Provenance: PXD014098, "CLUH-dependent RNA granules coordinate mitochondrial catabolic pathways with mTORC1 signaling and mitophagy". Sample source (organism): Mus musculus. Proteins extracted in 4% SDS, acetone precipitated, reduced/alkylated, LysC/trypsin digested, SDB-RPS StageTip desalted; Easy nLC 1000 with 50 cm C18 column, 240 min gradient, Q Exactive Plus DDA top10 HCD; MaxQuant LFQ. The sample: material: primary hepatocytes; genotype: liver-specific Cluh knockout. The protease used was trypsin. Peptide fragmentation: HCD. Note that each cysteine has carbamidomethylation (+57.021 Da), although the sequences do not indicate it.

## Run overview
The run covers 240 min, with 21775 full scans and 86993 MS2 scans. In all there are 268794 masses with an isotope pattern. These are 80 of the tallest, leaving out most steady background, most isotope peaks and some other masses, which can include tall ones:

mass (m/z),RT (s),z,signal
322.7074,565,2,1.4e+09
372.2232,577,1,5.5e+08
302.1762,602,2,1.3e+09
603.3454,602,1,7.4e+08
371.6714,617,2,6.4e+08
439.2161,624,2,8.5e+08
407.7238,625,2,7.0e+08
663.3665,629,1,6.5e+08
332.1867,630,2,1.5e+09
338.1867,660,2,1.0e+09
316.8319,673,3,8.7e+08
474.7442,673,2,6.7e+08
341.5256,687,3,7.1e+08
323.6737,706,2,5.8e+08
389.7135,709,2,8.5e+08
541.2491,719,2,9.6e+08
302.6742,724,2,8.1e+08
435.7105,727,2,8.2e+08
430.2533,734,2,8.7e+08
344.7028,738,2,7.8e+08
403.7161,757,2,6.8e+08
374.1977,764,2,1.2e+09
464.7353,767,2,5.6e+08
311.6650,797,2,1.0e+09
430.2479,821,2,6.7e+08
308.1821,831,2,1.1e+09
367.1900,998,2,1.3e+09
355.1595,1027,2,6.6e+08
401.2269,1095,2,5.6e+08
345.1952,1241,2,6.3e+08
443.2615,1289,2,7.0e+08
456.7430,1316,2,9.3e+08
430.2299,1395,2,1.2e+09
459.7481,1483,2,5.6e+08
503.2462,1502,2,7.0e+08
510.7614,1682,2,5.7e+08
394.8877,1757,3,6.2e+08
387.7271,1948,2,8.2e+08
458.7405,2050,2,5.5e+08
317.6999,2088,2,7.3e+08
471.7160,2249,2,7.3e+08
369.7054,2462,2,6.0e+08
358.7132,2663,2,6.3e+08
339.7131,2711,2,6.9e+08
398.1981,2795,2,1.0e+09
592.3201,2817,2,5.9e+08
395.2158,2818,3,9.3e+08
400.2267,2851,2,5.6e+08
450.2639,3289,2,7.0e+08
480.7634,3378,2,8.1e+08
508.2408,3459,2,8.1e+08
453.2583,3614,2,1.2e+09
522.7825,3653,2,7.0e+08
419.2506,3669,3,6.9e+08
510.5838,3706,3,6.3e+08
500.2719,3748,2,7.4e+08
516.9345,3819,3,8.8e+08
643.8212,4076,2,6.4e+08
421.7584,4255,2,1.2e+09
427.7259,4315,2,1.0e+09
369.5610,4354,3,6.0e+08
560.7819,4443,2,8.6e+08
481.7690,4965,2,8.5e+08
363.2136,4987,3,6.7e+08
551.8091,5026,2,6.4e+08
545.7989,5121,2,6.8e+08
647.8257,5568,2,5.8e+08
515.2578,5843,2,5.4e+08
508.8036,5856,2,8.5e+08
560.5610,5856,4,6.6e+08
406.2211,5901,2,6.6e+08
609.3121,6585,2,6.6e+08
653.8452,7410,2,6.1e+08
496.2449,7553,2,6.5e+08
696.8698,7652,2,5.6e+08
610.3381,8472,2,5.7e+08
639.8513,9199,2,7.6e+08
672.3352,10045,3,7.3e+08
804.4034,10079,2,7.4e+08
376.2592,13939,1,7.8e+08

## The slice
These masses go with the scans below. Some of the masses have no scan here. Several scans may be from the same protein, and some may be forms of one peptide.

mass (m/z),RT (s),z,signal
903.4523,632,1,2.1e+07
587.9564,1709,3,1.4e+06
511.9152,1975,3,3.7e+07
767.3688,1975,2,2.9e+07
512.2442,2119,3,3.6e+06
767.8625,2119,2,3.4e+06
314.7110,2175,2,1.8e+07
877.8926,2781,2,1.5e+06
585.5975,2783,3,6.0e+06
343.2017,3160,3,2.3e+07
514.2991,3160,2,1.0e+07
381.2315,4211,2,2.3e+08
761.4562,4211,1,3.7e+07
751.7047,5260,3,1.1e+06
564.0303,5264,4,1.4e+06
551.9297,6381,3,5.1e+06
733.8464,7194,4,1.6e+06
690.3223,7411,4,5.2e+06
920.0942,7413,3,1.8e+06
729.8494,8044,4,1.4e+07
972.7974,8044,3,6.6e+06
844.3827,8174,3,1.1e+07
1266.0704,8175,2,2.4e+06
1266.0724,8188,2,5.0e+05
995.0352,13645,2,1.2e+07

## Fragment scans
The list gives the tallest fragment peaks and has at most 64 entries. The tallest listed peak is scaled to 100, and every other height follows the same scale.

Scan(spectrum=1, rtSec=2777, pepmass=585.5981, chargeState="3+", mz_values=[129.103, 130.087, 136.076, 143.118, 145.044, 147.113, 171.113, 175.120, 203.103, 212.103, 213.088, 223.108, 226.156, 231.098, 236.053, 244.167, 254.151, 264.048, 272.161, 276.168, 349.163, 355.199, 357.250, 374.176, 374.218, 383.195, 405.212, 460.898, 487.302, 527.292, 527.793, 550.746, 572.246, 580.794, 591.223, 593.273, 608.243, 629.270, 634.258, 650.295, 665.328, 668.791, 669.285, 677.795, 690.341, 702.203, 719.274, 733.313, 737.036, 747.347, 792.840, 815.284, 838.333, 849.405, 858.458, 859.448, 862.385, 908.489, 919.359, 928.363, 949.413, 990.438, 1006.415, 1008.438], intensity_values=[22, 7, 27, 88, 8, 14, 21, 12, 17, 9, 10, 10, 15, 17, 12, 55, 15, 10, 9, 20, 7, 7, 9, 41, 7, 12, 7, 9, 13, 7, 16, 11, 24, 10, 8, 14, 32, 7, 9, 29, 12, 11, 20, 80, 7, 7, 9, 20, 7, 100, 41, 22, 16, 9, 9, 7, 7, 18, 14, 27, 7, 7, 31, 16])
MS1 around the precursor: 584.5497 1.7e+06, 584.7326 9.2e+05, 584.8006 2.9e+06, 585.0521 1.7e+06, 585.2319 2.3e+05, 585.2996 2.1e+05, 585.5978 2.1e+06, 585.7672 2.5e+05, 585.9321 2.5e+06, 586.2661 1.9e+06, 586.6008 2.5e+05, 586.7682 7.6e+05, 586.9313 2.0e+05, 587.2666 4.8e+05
Fragment assignments:
175.120,y1
276.168,y2
405.212,y3
593.273,y5
650.295,y6
747.347,y7
374.176,y7 2+
949.413,y9
572.246,y11 2+
629.270,y12 2+
677.795,y13 2+
792.840,y15 2+
171.113,b2
272.161,b3
1008.438,b10
668.791,y13-H2O 2+
669.285,y13-NH3 2+
733.313,y14-H2O 2+
254.151,b3-H2O
383.195,b4-H2O
990.438,b10-H2O
143.118,a2
244.167,a3
203.103,TE-CO internal
212.103,PN internal
213.088,DP internal
231.098,TE internal
349.163,PNH internal
608.243,PNHGSD internal
Possible identities:
- GLTEPNHGSDPGGMETR [99%]

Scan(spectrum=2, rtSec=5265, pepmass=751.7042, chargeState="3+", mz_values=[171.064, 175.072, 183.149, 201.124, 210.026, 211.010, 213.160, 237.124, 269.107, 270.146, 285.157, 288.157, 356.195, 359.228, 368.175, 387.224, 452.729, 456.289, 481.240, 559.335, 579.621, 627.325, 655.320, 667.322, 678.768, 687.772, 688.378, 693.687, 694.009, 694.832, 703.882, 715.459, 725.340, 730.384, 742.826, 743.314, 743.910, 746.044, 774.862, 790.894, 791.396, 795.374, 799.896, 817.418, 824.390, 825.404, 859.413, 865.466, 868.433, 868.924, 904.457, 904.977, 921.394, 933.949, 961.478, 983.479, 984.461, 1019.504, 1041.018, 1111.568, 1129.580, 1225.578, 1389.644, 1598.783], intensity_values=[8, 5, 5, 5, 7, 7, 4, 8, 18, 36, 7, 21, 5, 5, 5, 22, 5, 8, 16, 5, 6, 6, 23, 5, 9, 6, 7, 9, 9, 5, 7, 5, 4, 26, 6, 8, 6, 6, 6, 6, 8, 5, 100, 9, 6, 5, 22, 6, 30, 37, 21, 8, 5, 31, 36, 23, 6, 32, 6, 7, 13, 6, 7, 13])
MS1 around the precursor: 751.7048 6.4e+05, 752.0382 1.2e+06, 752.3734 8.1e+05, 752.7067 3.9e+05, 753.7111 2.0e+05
Fragment assignments:
559.335,y4
688.378,y5
817.418,y6
904.457,y7
452.729,y7 2+
961.478,y8
481.240,y8 2+
1225.578,y10
694.832,y11 2+
1598.783,y13
799.896,y13 2+
868.433,y14 2+
933.949,y15 2+
983.479,y16 2+
693.687,y17 3+
175.072,b2
288.157,b3
387.224,b4
655.320,b6
865.466,b8
1129.580,b10
790.894,y13-H2O 2+
791.396,y13-NH3 2+
859.413,y14-H2O 2+
270.146,b3-H2O
1111.568,b10-H2O
359.228,a4
201.124,SL internal
213.160,LV internal
269.107,MH internal
368.175,VMH internal
Possible identities:
- SSLVMHPIYTYGSEEQRQK [99%]

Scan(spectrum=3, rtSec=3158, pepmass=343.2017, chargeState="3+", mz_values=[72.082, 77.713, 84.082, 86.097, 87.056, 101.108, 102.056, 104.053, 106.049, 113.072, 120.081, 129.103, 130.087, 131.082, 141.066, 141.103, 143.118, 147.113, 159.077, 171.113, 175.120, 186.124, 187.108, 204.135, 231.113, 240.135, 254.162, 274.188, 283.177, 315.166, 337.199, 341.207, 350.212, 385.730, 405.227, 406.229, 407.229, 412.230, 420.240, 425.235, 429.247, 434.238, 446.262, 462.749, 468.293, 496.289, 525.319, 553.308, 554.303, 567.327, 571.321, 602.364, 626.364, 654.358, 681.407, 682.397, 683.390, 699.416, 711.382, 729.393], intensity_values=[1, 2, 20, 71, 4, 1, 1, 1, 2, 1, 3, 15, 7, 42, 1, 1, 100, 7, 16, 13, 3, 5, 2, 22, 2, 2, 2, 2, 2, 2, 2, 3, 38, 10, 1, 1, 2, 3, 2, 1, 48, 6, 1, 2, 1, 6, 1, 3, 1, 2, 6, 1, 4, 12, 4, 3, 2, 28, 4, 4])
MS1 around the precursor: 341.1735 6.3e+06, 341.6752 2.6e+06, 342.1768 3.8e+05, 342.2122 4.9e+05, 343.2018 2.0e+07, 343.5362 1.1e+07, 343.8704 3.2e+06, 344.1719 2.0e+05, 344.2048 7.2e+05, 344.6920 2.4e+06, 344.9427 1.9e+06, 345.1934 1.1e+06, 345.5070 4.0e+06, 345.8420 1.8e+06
Fragment assignments:
147.113,y1
204.135,y2
446.262,y4
602.364,y5
699.416,y6
350.212,y6 2+
385.730,y7 2+
429.247,y8 2+
171.113,b2
129.103,y1-H2O
130.087,y1-NH3
186.124,y2-H2O
187.108,y2-NH3
315.166,y3-H2O
681.407,y6-H2O
341.207,y6-H2O 2+
420.240,y8-H2O 2+
240.135,b3-H2O
143.118,a2
337.199,p-H2O 3+
131.082,SA-CO internal
141.066,SA-H2O internal
159.077,SA internal
254.162,PR internal
412.230,SAPR internal
496.289,PRIE internal
553.308,PRIEG internal
84.082,K-NH3 immonium
86.097,L/I immonium
101.108,K immonium
102.056,E immonium
Possible identities:
- GLSAPRIEGK [99%]

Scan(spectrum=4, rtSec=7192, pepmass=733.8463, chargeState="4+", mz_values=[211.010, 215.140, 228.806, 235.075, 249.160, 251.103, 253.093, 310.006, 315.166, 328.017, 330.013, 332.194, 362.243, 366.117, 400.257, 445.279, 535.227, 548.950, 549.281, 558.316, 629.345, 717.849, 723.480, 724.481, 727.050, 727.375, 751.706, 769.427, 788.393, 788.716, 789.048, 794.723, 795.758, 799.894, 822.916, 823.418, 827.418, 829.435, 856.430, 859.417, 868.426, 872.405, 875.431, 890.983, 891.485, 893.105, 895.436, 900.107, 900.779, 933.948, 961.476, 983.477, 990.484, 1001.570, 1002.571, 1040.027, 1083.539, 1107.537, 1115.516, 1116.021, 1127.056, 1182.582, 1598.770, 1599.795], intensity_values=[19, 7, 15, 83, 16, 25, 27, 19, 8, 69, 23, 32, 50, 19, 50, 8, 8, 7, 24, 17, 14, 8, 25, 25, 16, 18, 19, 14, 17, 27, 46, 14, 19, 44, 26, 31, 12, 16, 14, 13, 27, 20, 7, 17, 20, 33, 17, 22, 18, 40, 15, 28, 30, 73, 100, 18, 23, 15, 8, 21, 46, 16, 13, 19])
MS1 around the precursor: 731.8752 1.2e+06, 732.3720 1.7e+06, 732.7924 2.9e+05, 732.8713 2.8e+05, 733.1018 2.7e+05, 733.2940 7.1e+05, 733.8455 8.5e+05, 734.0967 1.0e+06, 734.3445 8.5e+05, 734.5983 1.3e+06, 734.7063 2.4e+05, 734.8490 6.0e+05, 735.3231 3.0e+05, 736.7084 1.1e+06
Compared with scan 2, the neutral mass is about 679.27 Da heavier. The peaks in common include that scan's y8, y13, y13 2+, y14 2+, y15 2+ and y16 2+.
Fragment assignments:
961.476,y8
1598.770,y13
799.894,y13 2+
868.426,y14 2+
933.948,y15 2+
983.477,y16 2+
1040.027,y17 2+
1083.539,y18 2+
1127.056,y19 2+
751.706,y19 3+
827.418,y21 3+
856.430,y22 3+
900.107,y23 3+
235.075,b2
366.117,b3
859.417,y14-H2O 2+
1182.582,y20-NH3 2+
717.849,p-CH4SO 4+
315.166,SVQ internal
Possible identities:
- SM(+15.99)MSVQSSLVMHPIYTYGSEEQRQK [85%]
- SMM(+15.99)SVQSSLVMHPIYTYGSEEQRQK [5%]
The doubt is over which residue is modified.

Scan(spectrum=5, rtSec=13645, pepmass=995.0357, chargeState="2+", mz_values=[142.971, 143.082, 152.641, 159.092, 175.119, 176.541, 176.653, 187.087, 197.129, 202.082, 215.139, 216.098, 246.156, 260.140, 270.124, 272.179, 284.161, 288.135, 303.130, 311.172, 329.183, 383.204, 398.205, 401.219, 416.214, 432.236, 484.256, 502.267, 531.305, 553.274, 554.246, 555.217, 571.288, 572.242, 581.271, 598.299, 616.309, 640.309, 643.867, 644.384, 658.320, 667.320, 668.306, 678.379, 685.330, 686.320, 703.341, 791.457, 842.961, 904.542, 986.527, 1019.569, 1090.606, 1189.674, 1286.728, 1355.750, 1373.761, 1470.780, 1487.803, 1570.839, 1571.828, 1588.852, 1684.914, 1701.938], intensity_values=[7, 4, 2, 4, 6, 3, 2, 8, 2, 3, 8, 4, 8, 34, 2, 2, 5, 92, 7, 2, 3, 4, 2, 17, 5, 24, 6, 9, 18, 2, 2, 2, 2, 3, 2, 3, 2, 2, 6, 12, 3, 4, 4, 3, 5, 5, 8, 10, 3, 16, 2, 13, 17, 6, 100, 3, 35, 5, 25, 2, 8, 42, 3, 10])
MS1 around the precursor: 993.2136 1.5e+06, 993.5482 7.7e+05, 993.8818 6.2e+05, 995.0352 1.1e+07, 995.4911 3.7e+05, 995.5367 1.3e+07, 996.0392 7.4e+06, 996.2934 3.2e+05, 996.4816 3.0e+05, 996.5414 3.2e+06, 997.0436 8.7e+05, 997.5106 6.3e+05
Fragment assignments:
175.119,y1
246.156,y2
432.236,y3
531.305,y4
644.384,y5
791.457,y6
904.542,y7
1019.569,y8
1090.606,y9
1189.674,y10
1286.728,y11
643.867,y11 2+
1373.761,y12
1487.803,y13
1588.852,y14
1701.938,y15
288.135,b2
401.219,b3
502.267,b4
616.309,b5
703.341,b6
1355.750,y12-H2O
678.379,y12-H2O 2+
1470.780,y13-NH3
1570.839,y14-H2O
1571.828,y14-NH3
1684.914,y15-NH3
842.961,y15-NH3 2+
270.124,b2-H2O
383.204,b3-H2O
484.256,b4-H2O
598.299,b5-H2O
685.330,b6-H2O
686.320,b6-NH3
260.140,a2
986.527,p-NH3 2+
197.129,PV internal
202.082,NS internal
215.139,IT internal
216.098,TN internal
284.161,SPV internal
303.130,TNS internal
311.172,ITN-H2O internal
329.183,ITN internal
398.205,NSPV internal
416.214,ITNS internal
159.092,W immonium
Possible identities:
- TWITNSPVADLFIVWAR [99%]

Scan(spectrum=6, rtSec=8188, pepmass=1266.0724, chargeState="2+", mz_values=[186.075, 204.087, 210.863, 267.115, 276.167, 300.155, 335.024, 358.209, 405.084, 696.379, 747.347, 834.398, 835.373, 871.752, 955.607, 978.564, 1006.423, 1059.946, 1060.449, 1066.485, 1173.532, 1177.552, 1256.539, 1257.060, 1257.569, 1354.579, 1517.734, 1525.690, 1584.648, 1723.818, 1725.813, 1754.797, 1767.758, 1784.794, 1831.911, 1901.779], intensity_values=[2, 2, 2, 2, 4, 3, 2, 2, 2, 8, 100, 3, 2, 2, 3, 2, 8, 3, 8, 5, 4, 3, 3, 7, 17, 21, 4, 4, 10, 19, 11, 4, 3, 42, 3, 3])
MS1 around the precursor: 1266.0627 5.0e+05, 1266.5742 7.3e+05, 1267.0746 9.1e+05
Against scan 1, this peptide measures about 776.36 Da heavier. The peaks in common include that scan's y2 and y7. Shifted by that mass: that scan's b10 to 1784.794 (b17 here).
Fragment assignments:
276.167,y2
747.347,y7
1006.423,y10
1354.579,y13
1584.648,y15
1754.797,y17
1059.946,y20 2+
300.155,b3
834.398,b8
1177.552,b11
1525.690,b14
835.373,b16 2+
1784.794,b17
1767.758,b17-NH3
1257.060,p-H2O 2+
1257.569,p-NH3 2+
Possible identities:
- GELLGCFGLTEPNHGSDPGGMETR [90%]

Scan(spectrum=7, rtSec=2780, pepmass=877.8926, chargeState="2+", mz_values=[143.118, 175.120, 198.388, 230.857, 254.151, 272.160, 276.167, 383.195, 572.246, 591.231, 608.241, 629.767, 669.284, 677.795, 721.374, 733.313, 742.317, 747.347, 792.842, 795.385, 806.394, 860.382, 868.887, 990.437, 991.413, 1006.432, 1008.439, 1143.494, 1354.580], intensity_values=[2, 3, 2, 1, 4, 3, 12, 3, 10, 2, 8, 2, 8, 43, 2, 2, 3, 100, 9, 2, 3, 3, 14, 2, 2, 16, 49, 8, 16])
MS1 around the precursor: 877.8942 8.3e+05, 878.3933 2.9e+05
The same neutral mass as scan 1, in a different charge state and at about the same time. Recurring here: scan 1's b3, b10, y1, y2, y7, y11 2+, y13 2+ and y15 2+.
Fragment assignments:
175.120,y1
276.167,y2
747.347,y7
1006.432,y10
1143.494,y11
572.246,y11 2+
1354.580,y13
677.795,y13 2+
742.317,y14 2+
792.842,y15 2+
272.160,b3
1008.439,b10
669.284,y13-NH3 2+
733.313,y14-H2O 2+
254.151,b3-H2O
383.195,b4-H2O
990.437,b10-H2O
991.413,b10-NH3
143.118,a2
868.887,p-H2O 2+
608.241,PNHGSD internal
Possible identities:
- GLTEPNHGSDPGGMETR [99%]

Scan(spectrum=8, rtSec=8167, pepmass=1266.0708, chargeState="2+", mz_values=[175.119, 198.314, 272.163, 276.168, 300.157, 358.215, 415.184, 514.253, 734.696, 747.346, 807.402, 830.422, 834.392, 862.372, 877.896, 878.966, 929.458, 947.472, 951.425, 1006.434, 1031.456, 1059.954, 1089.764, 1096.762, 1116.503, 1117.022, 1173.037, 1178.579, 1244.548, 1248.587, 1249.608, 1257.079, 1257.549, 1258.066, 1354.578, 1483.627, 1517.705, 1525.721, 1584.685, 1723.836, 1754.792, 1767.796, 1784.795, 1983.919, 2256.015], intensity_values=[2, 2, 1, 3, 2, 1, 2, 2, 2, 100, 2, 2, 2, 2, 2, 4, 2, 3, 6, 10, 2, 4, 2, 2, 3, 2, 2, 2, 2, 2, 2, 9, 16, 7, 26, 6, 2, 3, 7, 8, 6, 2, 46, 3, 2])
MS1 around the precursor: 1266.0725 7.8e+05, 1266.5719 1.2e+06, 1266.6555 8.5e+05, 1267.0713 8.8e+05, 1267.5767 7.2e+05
The same precursor as scan 6 and at about the same time. Shared peaks include scan 6's b14, b17, y2, y7, y10, y13, y17 and y20 2+.
Fragment assignments:
175.119,y1
276.168,y2
747.346,y7
862.372,y8
1006.434,y10
1257.549,y12
1354.578,y13
1483.627,y14
1584.685,y15
1754.792,y17
877.896,y17 2+
951.425,y18 2+
1031.456,y19 2+
1059.954,y20 2+
1116.503,y21 2+
1173.037,y22 2+
300.157,b3
834.392,b8
947.472,b9
1525.721,b14
1784.795,b17
929.458,b9-H2O
1767.796,b17-NH3
272.163,a3
1257.079,p-H2O 2+
Possible identities:
- GELLGCFGLTEPNHGSDPGGMETR [99%]

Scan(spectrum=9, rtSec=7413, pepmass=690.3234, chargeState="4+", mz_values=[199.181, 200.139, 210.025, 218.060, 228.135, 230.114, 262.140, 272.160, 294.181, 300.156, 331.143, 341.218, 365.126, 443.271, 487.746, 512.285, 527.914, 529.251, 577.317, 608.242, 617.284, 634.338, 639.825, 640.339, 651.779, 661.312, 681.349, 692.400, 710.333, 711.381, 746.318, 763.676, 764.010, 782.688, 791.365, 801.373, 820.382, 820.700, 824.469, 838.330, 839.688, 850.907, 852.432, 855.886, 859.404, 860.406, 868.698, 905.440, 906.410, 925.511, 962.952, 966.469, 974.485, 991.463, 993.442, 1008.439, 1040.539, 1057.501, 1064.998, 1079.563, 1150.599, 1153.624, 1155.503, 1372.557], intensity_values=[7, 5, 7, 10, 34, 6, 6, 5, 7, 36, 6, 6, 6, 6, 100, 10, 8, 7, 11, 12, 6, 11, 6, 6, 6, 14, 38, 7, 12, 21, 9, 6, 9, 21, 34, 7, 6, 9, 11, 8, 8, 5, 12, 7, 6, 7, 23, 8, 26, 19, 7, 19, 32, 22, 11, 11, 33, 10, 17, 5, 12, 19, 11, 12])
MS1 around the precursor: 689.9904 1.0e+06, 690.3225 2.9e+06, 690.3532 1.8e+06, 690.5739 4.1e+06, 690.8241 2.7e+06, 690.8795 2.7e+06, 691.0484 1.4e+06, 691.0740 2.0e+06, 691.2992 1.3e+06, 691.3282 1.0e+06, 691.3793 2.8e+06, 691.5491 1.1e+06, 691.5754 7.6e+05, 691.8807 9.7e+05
Against scan 8, the neutral mass is about 227.14 Da heavier. Shared peaks include scan 8's b3. Moved by the same mass, divided by the ion's charge: that scan's y7 to 974.485 (y9 here), y17 2+ to 991.463 (y19 2+ here), y18 2+ to 1064.998 (y20 2+ here).
Fragment assignments:
974.485,y9
487.746,y9 2+
617.284,y12 2+
791.365,y15 2+
527.914,y15 3+
855.886,y16 2+
906.410,y17 2+
962.952,y18 2+
991.463,y19 2+
661.312,y19 3+
1064.998,y20 2+
710.333,y20 3+
763.676,y21 3+
782.688,y22 3+
820.382,y23 3+
300.156,b3
860.406,y8-NH3
272.160,a3
218.060,GC internal
331.143,LGC internal
365.126,GCF internal
608.242,PNHGSD internal
764.010,y21 3+ M+1
Possible identities:
- GELLGCFGLTEPNHGSDPGGMETRAR [90%]

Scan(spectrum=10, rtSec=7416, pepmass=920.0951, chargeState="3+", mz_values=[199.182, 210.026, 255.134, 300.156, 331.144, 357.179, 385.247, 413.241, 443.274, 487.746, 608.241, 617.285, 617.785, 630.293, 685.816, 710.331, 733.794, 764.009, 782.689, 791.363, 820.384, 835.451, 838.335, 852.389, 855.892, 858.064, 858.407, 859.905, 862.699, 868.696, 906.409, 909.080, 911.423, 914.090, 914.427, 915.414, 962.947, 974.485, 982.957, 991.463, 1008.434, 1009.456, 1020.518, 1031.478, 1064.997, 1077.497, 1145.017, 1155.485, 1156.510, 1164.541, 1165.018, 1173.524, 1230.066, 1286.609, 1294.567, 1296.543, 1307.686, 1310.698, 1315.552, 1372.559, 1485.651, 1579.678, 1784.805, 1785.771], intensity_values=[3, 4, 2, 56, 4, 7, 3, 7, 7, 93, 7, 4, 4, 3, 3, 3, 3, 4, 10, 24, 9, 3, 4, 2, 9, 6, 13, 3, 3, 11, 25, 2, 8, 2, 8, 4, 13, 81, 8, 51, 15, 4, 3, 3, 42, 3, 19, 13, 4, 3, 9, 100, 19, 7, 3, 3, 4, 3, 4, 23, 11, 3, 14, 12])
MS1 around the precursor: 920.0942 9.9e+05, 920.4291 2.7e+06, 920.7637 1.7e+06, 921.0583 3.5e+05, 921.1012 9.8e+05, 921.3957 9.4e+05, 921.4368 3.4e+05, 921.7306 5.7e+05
Same neutral mass as scan 9, at another charge and at about the same time. Recurring here: scan 9's y12 2+, y15 2+, y16 2+, y17 2+, y18 2+, y19 2+, y20 2+ and y23 3+.
Fragment assignments:
974.485,y9
487.746,y9 2+
617.285,y12 2+
685.816,y13 2+
791.363,y15 2+
855.892,y16 2+
906.409,y17 2+
962.947,y18 2+
991.463,y19 2+
1064.997,y20 2+
1145.017,y21 2+
1173.524,y22 2+
1230.066,y23 2+
820.384,y23 3+
1286.609,y24 2+
300.156,b3
413.241,b4
630.293,b6
1784.805,b17
982.957,y19-NH3 2+
1165.018,y22-NH3 2+
385.247,a4
914.090,p-H2O 3+
914.427,p-NH3 3+
331.144,LGC internal
608.241,PNHGSD internal
617.785,y12 2+ M+1
Possible identities:
- GELLGCFGLTEPNHGSDPGGMETRAR [99%]

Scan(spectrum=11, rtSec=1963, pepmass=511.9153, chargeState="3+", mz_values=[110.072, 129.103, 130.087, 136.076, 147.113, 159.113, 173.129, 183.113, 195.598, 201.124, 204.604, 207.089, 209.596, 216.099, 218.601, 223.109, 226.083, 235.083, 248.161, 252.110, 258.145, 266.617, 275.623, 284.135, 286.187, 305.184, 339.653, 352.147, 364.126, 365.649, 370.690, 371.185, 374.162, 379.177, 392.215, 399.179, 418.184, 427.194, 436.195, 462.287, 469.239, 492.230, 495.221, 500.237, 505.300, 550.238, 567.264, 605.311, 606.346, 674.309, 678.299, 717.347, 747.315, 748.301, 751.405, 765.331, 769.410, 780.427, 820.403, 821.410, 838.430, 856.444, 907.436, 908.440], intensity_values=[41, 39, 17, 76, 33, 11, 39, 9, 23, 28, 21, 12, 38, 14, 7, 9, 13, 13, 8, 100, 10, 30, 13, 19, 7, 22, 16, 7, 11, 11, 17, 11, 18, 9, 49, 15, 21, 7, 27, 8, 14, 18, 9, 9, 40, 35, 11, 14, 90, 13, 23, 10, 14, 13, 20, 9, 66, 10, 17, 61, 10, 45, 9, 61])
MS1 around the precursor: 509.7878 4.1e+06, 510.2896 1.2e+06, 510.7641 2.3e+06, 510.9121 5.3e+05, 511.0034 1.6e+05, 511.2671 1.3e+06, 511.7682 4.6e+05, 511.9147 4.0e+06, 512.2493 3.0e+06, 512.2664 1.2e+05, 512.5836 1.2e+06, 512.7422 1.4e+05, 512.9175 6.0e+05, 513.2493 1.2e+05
Fragment assignments:
147.113,y1
248.161,y2
305.184,y3
392.215,y4
505.300,y5
606.346,y6
769.410,y7
856.444,y8
252.110,b2
436.195,b4
218.601,b4 2+
550.238,b5
275.623,b5 2+
678.299,b6
339.653,b6 2+
765.331,b7
129.103,y1-H2O
130.087,y1-NH3
751.405,y7-H2O
838.430,y8-H2O
235.083,b2-NH3
418.184,b4-H2O
209.596,b4-H2O 2+
266.617,b5-H2O 2+
747.315,b7-H2O
748.301,b7-NH3
374.162,b7-H2O 2+
216.099,QS internal
258.145,LSG internal
427.194,PSNQ internal
110.072,H immonium
136.076,Y immonium
Possible identities:
- HNPSNQSYTLSGTK [99%]
Likely interfering peptide: LSSQLSEEK (2+, m/z 510.76): b2 201.124, y4 492.230, y5 605.311, y7 820.403, y8 907.436

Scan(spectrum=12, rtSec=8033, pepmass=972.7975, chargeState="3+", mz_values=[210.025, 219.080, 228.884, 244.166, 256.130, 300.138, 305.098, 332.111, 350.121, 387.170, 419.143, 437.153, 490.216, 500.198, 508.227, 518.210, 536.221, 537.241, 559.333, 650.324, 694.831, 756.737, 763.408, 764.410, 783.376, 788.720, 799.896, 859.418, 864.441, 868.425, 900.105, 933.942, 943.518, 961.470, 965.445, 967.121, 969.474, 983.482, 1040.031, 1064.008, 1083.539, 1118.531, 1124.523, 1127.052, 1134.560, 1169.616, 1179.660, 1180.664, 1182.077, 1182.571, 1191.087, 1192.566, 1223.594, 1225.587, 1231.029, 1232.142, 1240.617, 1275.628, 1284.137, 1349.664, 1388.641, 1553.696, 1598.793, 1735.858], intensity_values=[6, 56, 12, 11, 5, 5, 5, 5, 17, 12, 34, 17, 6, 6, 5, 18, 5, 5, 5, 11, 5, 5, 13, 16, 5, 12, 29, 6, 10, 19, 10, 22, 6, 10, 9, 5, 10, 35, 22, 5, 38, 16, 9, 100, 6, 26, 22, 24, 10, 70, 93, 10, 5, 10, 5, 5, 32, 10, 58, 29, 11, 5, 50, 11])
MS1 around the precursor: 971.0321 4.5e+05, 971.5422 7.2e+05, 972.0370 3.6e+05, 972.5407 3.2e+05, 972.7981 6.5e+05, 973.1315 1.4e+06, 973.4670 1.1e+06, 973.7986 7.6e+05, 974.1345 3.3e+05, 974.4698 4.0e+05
Compared with scan 4, the neutral mass is about 15.99 Da lighter. Recurring here: that scan's y13 2+, y14 2+, y15 2+, y16 2+, y17 2+, y18 2+, y19 2+ and y23 3+.
Fragment assignments:
559.333,y4
961.470,y8
1124.523,y9
1225.587,y10
1388.641,y11
694.831,y11 2+
1598.793,y13
799.896,y13 2+
1735.858,y14
868.425,y14 2+
933.942,y15 2+
983.482,y16 2+
1040.031,y17 2+
1083.539,y18 2+
1127.052,y19 2+
1191.087,y20 2+
1240.617,y21 2+
1284.137,y22 2+
1349.664,y23 2+
900.105,y23 3+
219.080,b2
350.121,b3
437.153,b4
536.221,b5
859.418,y14-H2O 2+
1118.531,y19-NH3 2+
1182.077,y20-H2O 2+
1182.571,y20-NH3 2+
1275.628,y22-NH3 2+
332.111,b3-H2O
419.143,b4-H2O
518.210,b5-H2O
508.227,a5
967.121,p-NH3 3+
Possible identities:
- SMMSVQSSLVMHPIYTYGSEEQRQK [99%]

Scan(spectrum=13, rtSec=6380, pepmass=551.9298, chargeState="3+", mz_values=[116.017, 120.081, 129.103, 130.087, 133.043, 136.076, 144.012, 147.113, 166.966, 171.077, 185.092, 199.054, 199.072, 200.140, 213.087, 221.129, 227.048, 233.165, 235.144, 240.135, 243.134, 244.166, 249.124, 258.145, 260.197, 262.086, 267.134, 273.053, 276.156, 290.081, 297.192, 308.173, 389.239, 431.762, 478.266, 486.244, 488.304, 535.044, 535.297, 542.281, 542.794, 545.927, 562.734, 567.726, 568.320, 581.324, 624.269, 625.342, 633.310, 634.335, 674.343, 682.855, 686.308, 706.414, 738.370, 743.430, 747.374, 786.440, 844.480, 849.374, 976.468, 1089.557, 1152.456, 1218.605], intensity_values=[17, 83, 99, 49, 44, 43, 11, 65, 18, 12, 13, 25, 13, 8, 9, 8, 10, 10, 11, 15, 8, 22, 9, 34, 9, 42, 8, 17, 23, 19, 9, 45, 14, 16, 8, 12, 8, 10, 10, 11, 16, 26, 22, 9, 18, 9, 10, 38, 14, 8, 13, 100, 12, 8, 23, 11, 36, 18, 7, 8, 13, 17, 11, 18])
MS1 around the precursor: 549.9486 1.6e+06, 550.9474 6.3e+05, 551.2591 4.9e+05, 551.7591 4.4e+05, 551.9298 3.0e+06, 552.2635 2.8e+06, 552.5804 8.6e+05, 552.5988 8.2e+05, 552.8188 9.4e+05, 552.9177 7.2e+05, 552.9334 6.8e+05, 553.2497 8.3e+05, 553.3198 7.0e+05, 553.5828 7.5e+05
Fragment assignments:
147.113,y1
276.156,y2
389.239,y3
706.414,y6
431.762,y7 2+
488.304,y8 2+
568.320,y9 2+
625.342,y10 2+
682.855,y11 2+
747.374,y12 2+
290.081,b2
1152.456,b9
129.103,y1-H2O
130.087,y1-NH3
258.145,y2-H2O
674.343,y11-NH3 2+
738.370,y12-H2O 2+
567.726,b9-H2O 2+
624.269,b10-H2O 2+
133.043,a1
262.086,a2
545.927,p-H2O 3+
243.134,LE internal
120.081,F immonium
Possible identities:
- CEDNCIRGFILEK [99%]

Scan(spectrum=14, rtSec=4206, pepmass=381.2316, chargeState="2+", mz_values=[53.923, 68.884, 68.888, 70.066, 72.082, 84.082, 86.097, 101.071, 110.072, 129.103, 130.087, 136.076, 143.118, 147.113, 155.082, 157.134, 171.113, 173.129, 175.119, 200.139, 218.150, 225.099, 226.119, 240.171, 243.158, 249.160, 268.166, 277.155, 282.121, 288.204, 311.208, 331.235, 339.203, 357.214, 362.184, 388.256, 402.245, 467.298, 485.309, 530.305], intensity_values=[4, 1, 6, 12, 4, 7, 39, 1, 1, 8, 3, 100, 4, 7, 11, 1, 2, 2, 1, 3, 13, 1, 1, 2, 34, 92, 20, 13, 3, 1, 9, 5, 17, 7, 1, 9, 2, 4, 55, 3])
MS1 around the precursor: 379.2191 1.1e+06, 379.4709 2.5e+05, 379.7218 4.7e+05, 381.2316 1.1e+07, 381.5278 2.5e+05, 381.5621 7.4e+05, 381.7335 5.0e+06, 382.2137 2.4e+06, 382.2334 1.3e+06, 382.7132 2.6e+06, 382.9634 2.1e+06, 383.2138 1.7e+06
Fragment assignments:
147.113,y1
218.150,y2
331.235,y3
388.256,y4
485.309,y5
243.158,y5 2+
277.155,b2
129.103,y1-H2O
130.087,y1-NH3
200.139,y2-H2O
249.160,a2
143.118,GL-CO internal
155.082,PG internal
171.113,GL internal
268.166,LPG internal
339.203,PGLA internal
70.066,P immonium
84.082,K-NH3 immonium
86.097,L/I immonium
136.076,Y immonium
Possible identities:
- YLPGLAK [99%]

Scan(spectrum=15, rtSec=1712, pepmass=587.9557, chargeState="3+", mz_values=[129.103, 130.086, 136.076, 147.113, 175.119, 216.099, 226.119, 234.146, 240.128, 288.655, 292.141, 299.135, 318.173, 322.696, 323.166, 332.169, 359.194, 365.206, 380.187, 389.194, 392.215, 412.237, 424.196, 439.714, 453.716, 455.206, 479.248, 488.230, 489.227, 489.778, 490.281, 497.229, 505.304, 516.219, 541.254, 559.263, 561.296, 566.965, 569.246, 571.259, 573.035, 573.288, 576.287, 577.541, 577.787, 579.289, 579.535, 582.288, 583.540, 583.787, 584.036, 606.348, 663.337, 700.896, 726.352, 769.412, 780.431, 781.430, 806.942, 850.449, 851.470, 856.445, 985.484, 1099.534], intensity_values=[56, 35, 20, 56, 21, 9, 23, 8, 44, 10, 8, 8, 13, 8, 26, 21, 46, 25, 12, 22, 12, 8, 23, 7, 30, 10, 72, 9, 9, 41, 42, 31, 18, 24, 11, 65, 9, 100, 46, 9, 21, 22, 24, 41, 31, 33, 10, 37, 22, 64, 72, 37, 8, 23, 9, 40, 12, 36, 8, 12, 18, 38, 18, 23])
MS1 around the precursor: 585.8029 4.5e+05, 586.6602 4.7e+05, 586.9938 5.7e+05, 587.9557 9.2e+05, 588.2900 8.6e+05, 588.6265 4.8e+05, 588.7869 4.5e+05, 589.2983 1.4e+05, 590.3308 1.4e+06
Relative to scan 11, the neutral mass is about 228.12 Da heavier. Shared peaks include scan 11's y1, y4, y5, y6, y7 and y8. Moved by the same mass, divided by the ion's charge: scan 11's b6 2+ to 453.716 (b8 2+ here).
Fragment assignments:
147.113,y1
392.215,y4
505.304,y5
606.348,y6
769.412,y7
856.445,y8
985.484,y9
1099.534,y10
365.206,b3
479.248,b4
240.128,b4 2+
288.655,b5 2+
663.337,b6
332.169,b6 2+
389.194,b7 2+
453.716,b8 2+
497.229,b9 2+
129.103,y1-H2O
130.086,y1-NH3
323.166,b6-H2O 2+
380.187,b7-H2O 2+
488.230,b9-H2O 2+
582.288,p-NH3 3+
299.135,NPS internal
359.194,TLSG internal
136.076,Y immonium
Possible identities:
- ARHNPSNQ(+0.98)SYTLSGTK [95%]

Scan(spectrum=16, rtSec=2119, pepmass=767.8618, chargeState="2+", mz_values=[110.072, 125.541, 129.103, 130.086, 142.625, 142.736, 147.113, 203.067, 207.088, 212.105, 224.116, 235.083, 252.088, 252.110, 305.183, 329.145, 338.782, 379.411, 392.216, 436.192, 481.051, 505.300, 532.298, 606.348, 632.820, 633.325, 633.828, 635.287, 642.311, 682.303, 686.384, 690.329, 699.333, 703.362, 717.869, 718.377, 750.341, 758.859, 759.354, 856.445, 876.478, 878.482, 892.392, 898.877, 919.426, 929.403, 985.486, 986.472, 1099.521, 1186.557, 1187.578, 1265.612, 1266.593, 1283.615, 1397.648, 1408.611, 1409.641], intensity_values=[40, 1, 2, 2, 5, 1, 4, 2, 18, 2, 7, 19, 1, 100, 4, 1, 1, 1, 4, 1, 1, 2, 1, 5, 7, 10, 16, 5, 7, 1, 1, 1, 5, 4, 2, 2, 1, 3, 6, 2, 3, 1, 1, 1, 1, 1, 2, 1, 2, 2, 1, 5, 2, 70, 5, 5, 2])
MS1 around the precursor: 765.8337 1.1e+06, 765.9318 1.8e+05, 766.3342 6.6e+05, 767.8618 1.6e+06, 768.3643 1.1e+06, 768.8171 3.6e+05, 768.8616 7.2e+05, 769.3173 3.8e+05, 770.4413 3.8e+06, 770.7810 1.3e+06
Relative to scan 11, the neutral mass is about 0.98 Da heavier. Recurring here: that scan's b2, b4, y1, y3, y4, y5, y6 and y8.
Fragment assignments:
147.113,y1
305.183,y3
392.216,y4
505.300,y5
606.348,y6
856.445,y8
985.486,y9
1099.521,y10
1186.557,y11
1283.615,y12
642.311,y12 2+
1397.648,y13
699.333,y13 2+
252.110,b2
436.192,b4
129.103,y1-H2O
130.086,y1-NH3
1265.612,y12-H2O
1266.593,y12-NH3
690.329,y13-H2O 2+
235.083,b2-NH3
635.287,b12-H2O 2+
224.116,a2
758.859,p-H2O 2+
759.354,p-NH3 2+
212.105,NP internal
110.072,H immonium
Possible identities:
- HNPSNQ(+0.98)SYTLSGTK [95%]

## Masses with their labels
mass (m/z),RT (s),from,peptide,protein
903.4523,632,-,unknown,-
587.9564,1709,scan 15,ARHNPSNQ(+0.98)SYTLSGTK,Gcdh
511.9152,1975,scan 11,HNPSNQSYTLSGTK,Gcdh
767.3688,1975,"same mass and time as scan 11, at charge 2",HNPSNQSYTLSGTK,Gcdh
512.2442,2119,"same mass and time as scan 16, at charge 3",HNPSNQ(+0.98)SYTLSGTK,Gcdh
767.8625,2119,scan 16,HNPSNQ(+0.98)SYTLSGTK,Gcdh
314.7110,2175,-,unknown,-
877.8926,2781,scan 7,GLTEPNHGSDPGGMETR,Gcdh
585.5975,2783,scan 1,GLTEPNHGSDPGGMETR,Gcdh
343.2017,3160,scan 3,GLSAPRIEGK,Gcdh
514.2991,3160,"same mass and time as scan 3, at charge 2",GLSAPRIEGK,Gcdh
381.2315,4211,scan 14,YLPGLAK,Gcdh
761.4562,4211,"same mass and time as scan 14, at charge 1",YLPGLAK,Gcdh
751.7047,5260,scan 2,SSLVMHPIYTYGSEEQRQK,Gcdh
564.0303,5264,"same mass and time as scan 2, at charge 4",SSLVMHPIYTYGSEEQRQK,Gcdh
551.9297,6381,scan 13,CEDNCIRGFILEK,Gcdh
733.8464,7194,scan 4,SM(+15.99)MSVQSSLVMHPIYTYGSEEQRQK (site uncertain),Gcdh
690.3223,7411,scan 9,GELLGCFGLTEPNHGSDPGGMETRAR,Gcdh
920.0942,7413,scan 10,GELLGCFGLTEPNHGSDPGGMETRAR,Gcdh
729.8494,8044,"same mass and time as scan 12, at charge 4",SMMSVQSSLVMHPIYTYGSEEQRQK,Gcdh
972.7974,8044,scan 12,SMMSVQSSLVMHPIYTYGSEEQRQK,Gcdh
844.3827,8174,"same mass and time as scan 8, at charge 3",GELLGCFGLTEPNHGSDPGGMETR,Gcdh
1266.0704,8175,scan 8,GELLGCFGLTEPNHGSDPGGMETR,Gcdh
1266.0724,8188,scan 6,GELLGCFGLTEPNHGSDPGGMETR,Gcdh
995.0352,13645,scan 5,TWITNSPVADLFIVWAR,Gcdh

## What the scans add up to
- Scans 1, 2, 3, 4, 5, 6, 7, 8, 9, 10, 11, 12, 13, 14, 15 and 16: 11 peptides of Glutaryl-CoA dehydrogenase, mitochondrial (Gcdh, Q60759). These scans cover residues 139-240 and 244-253 of its 438 residues.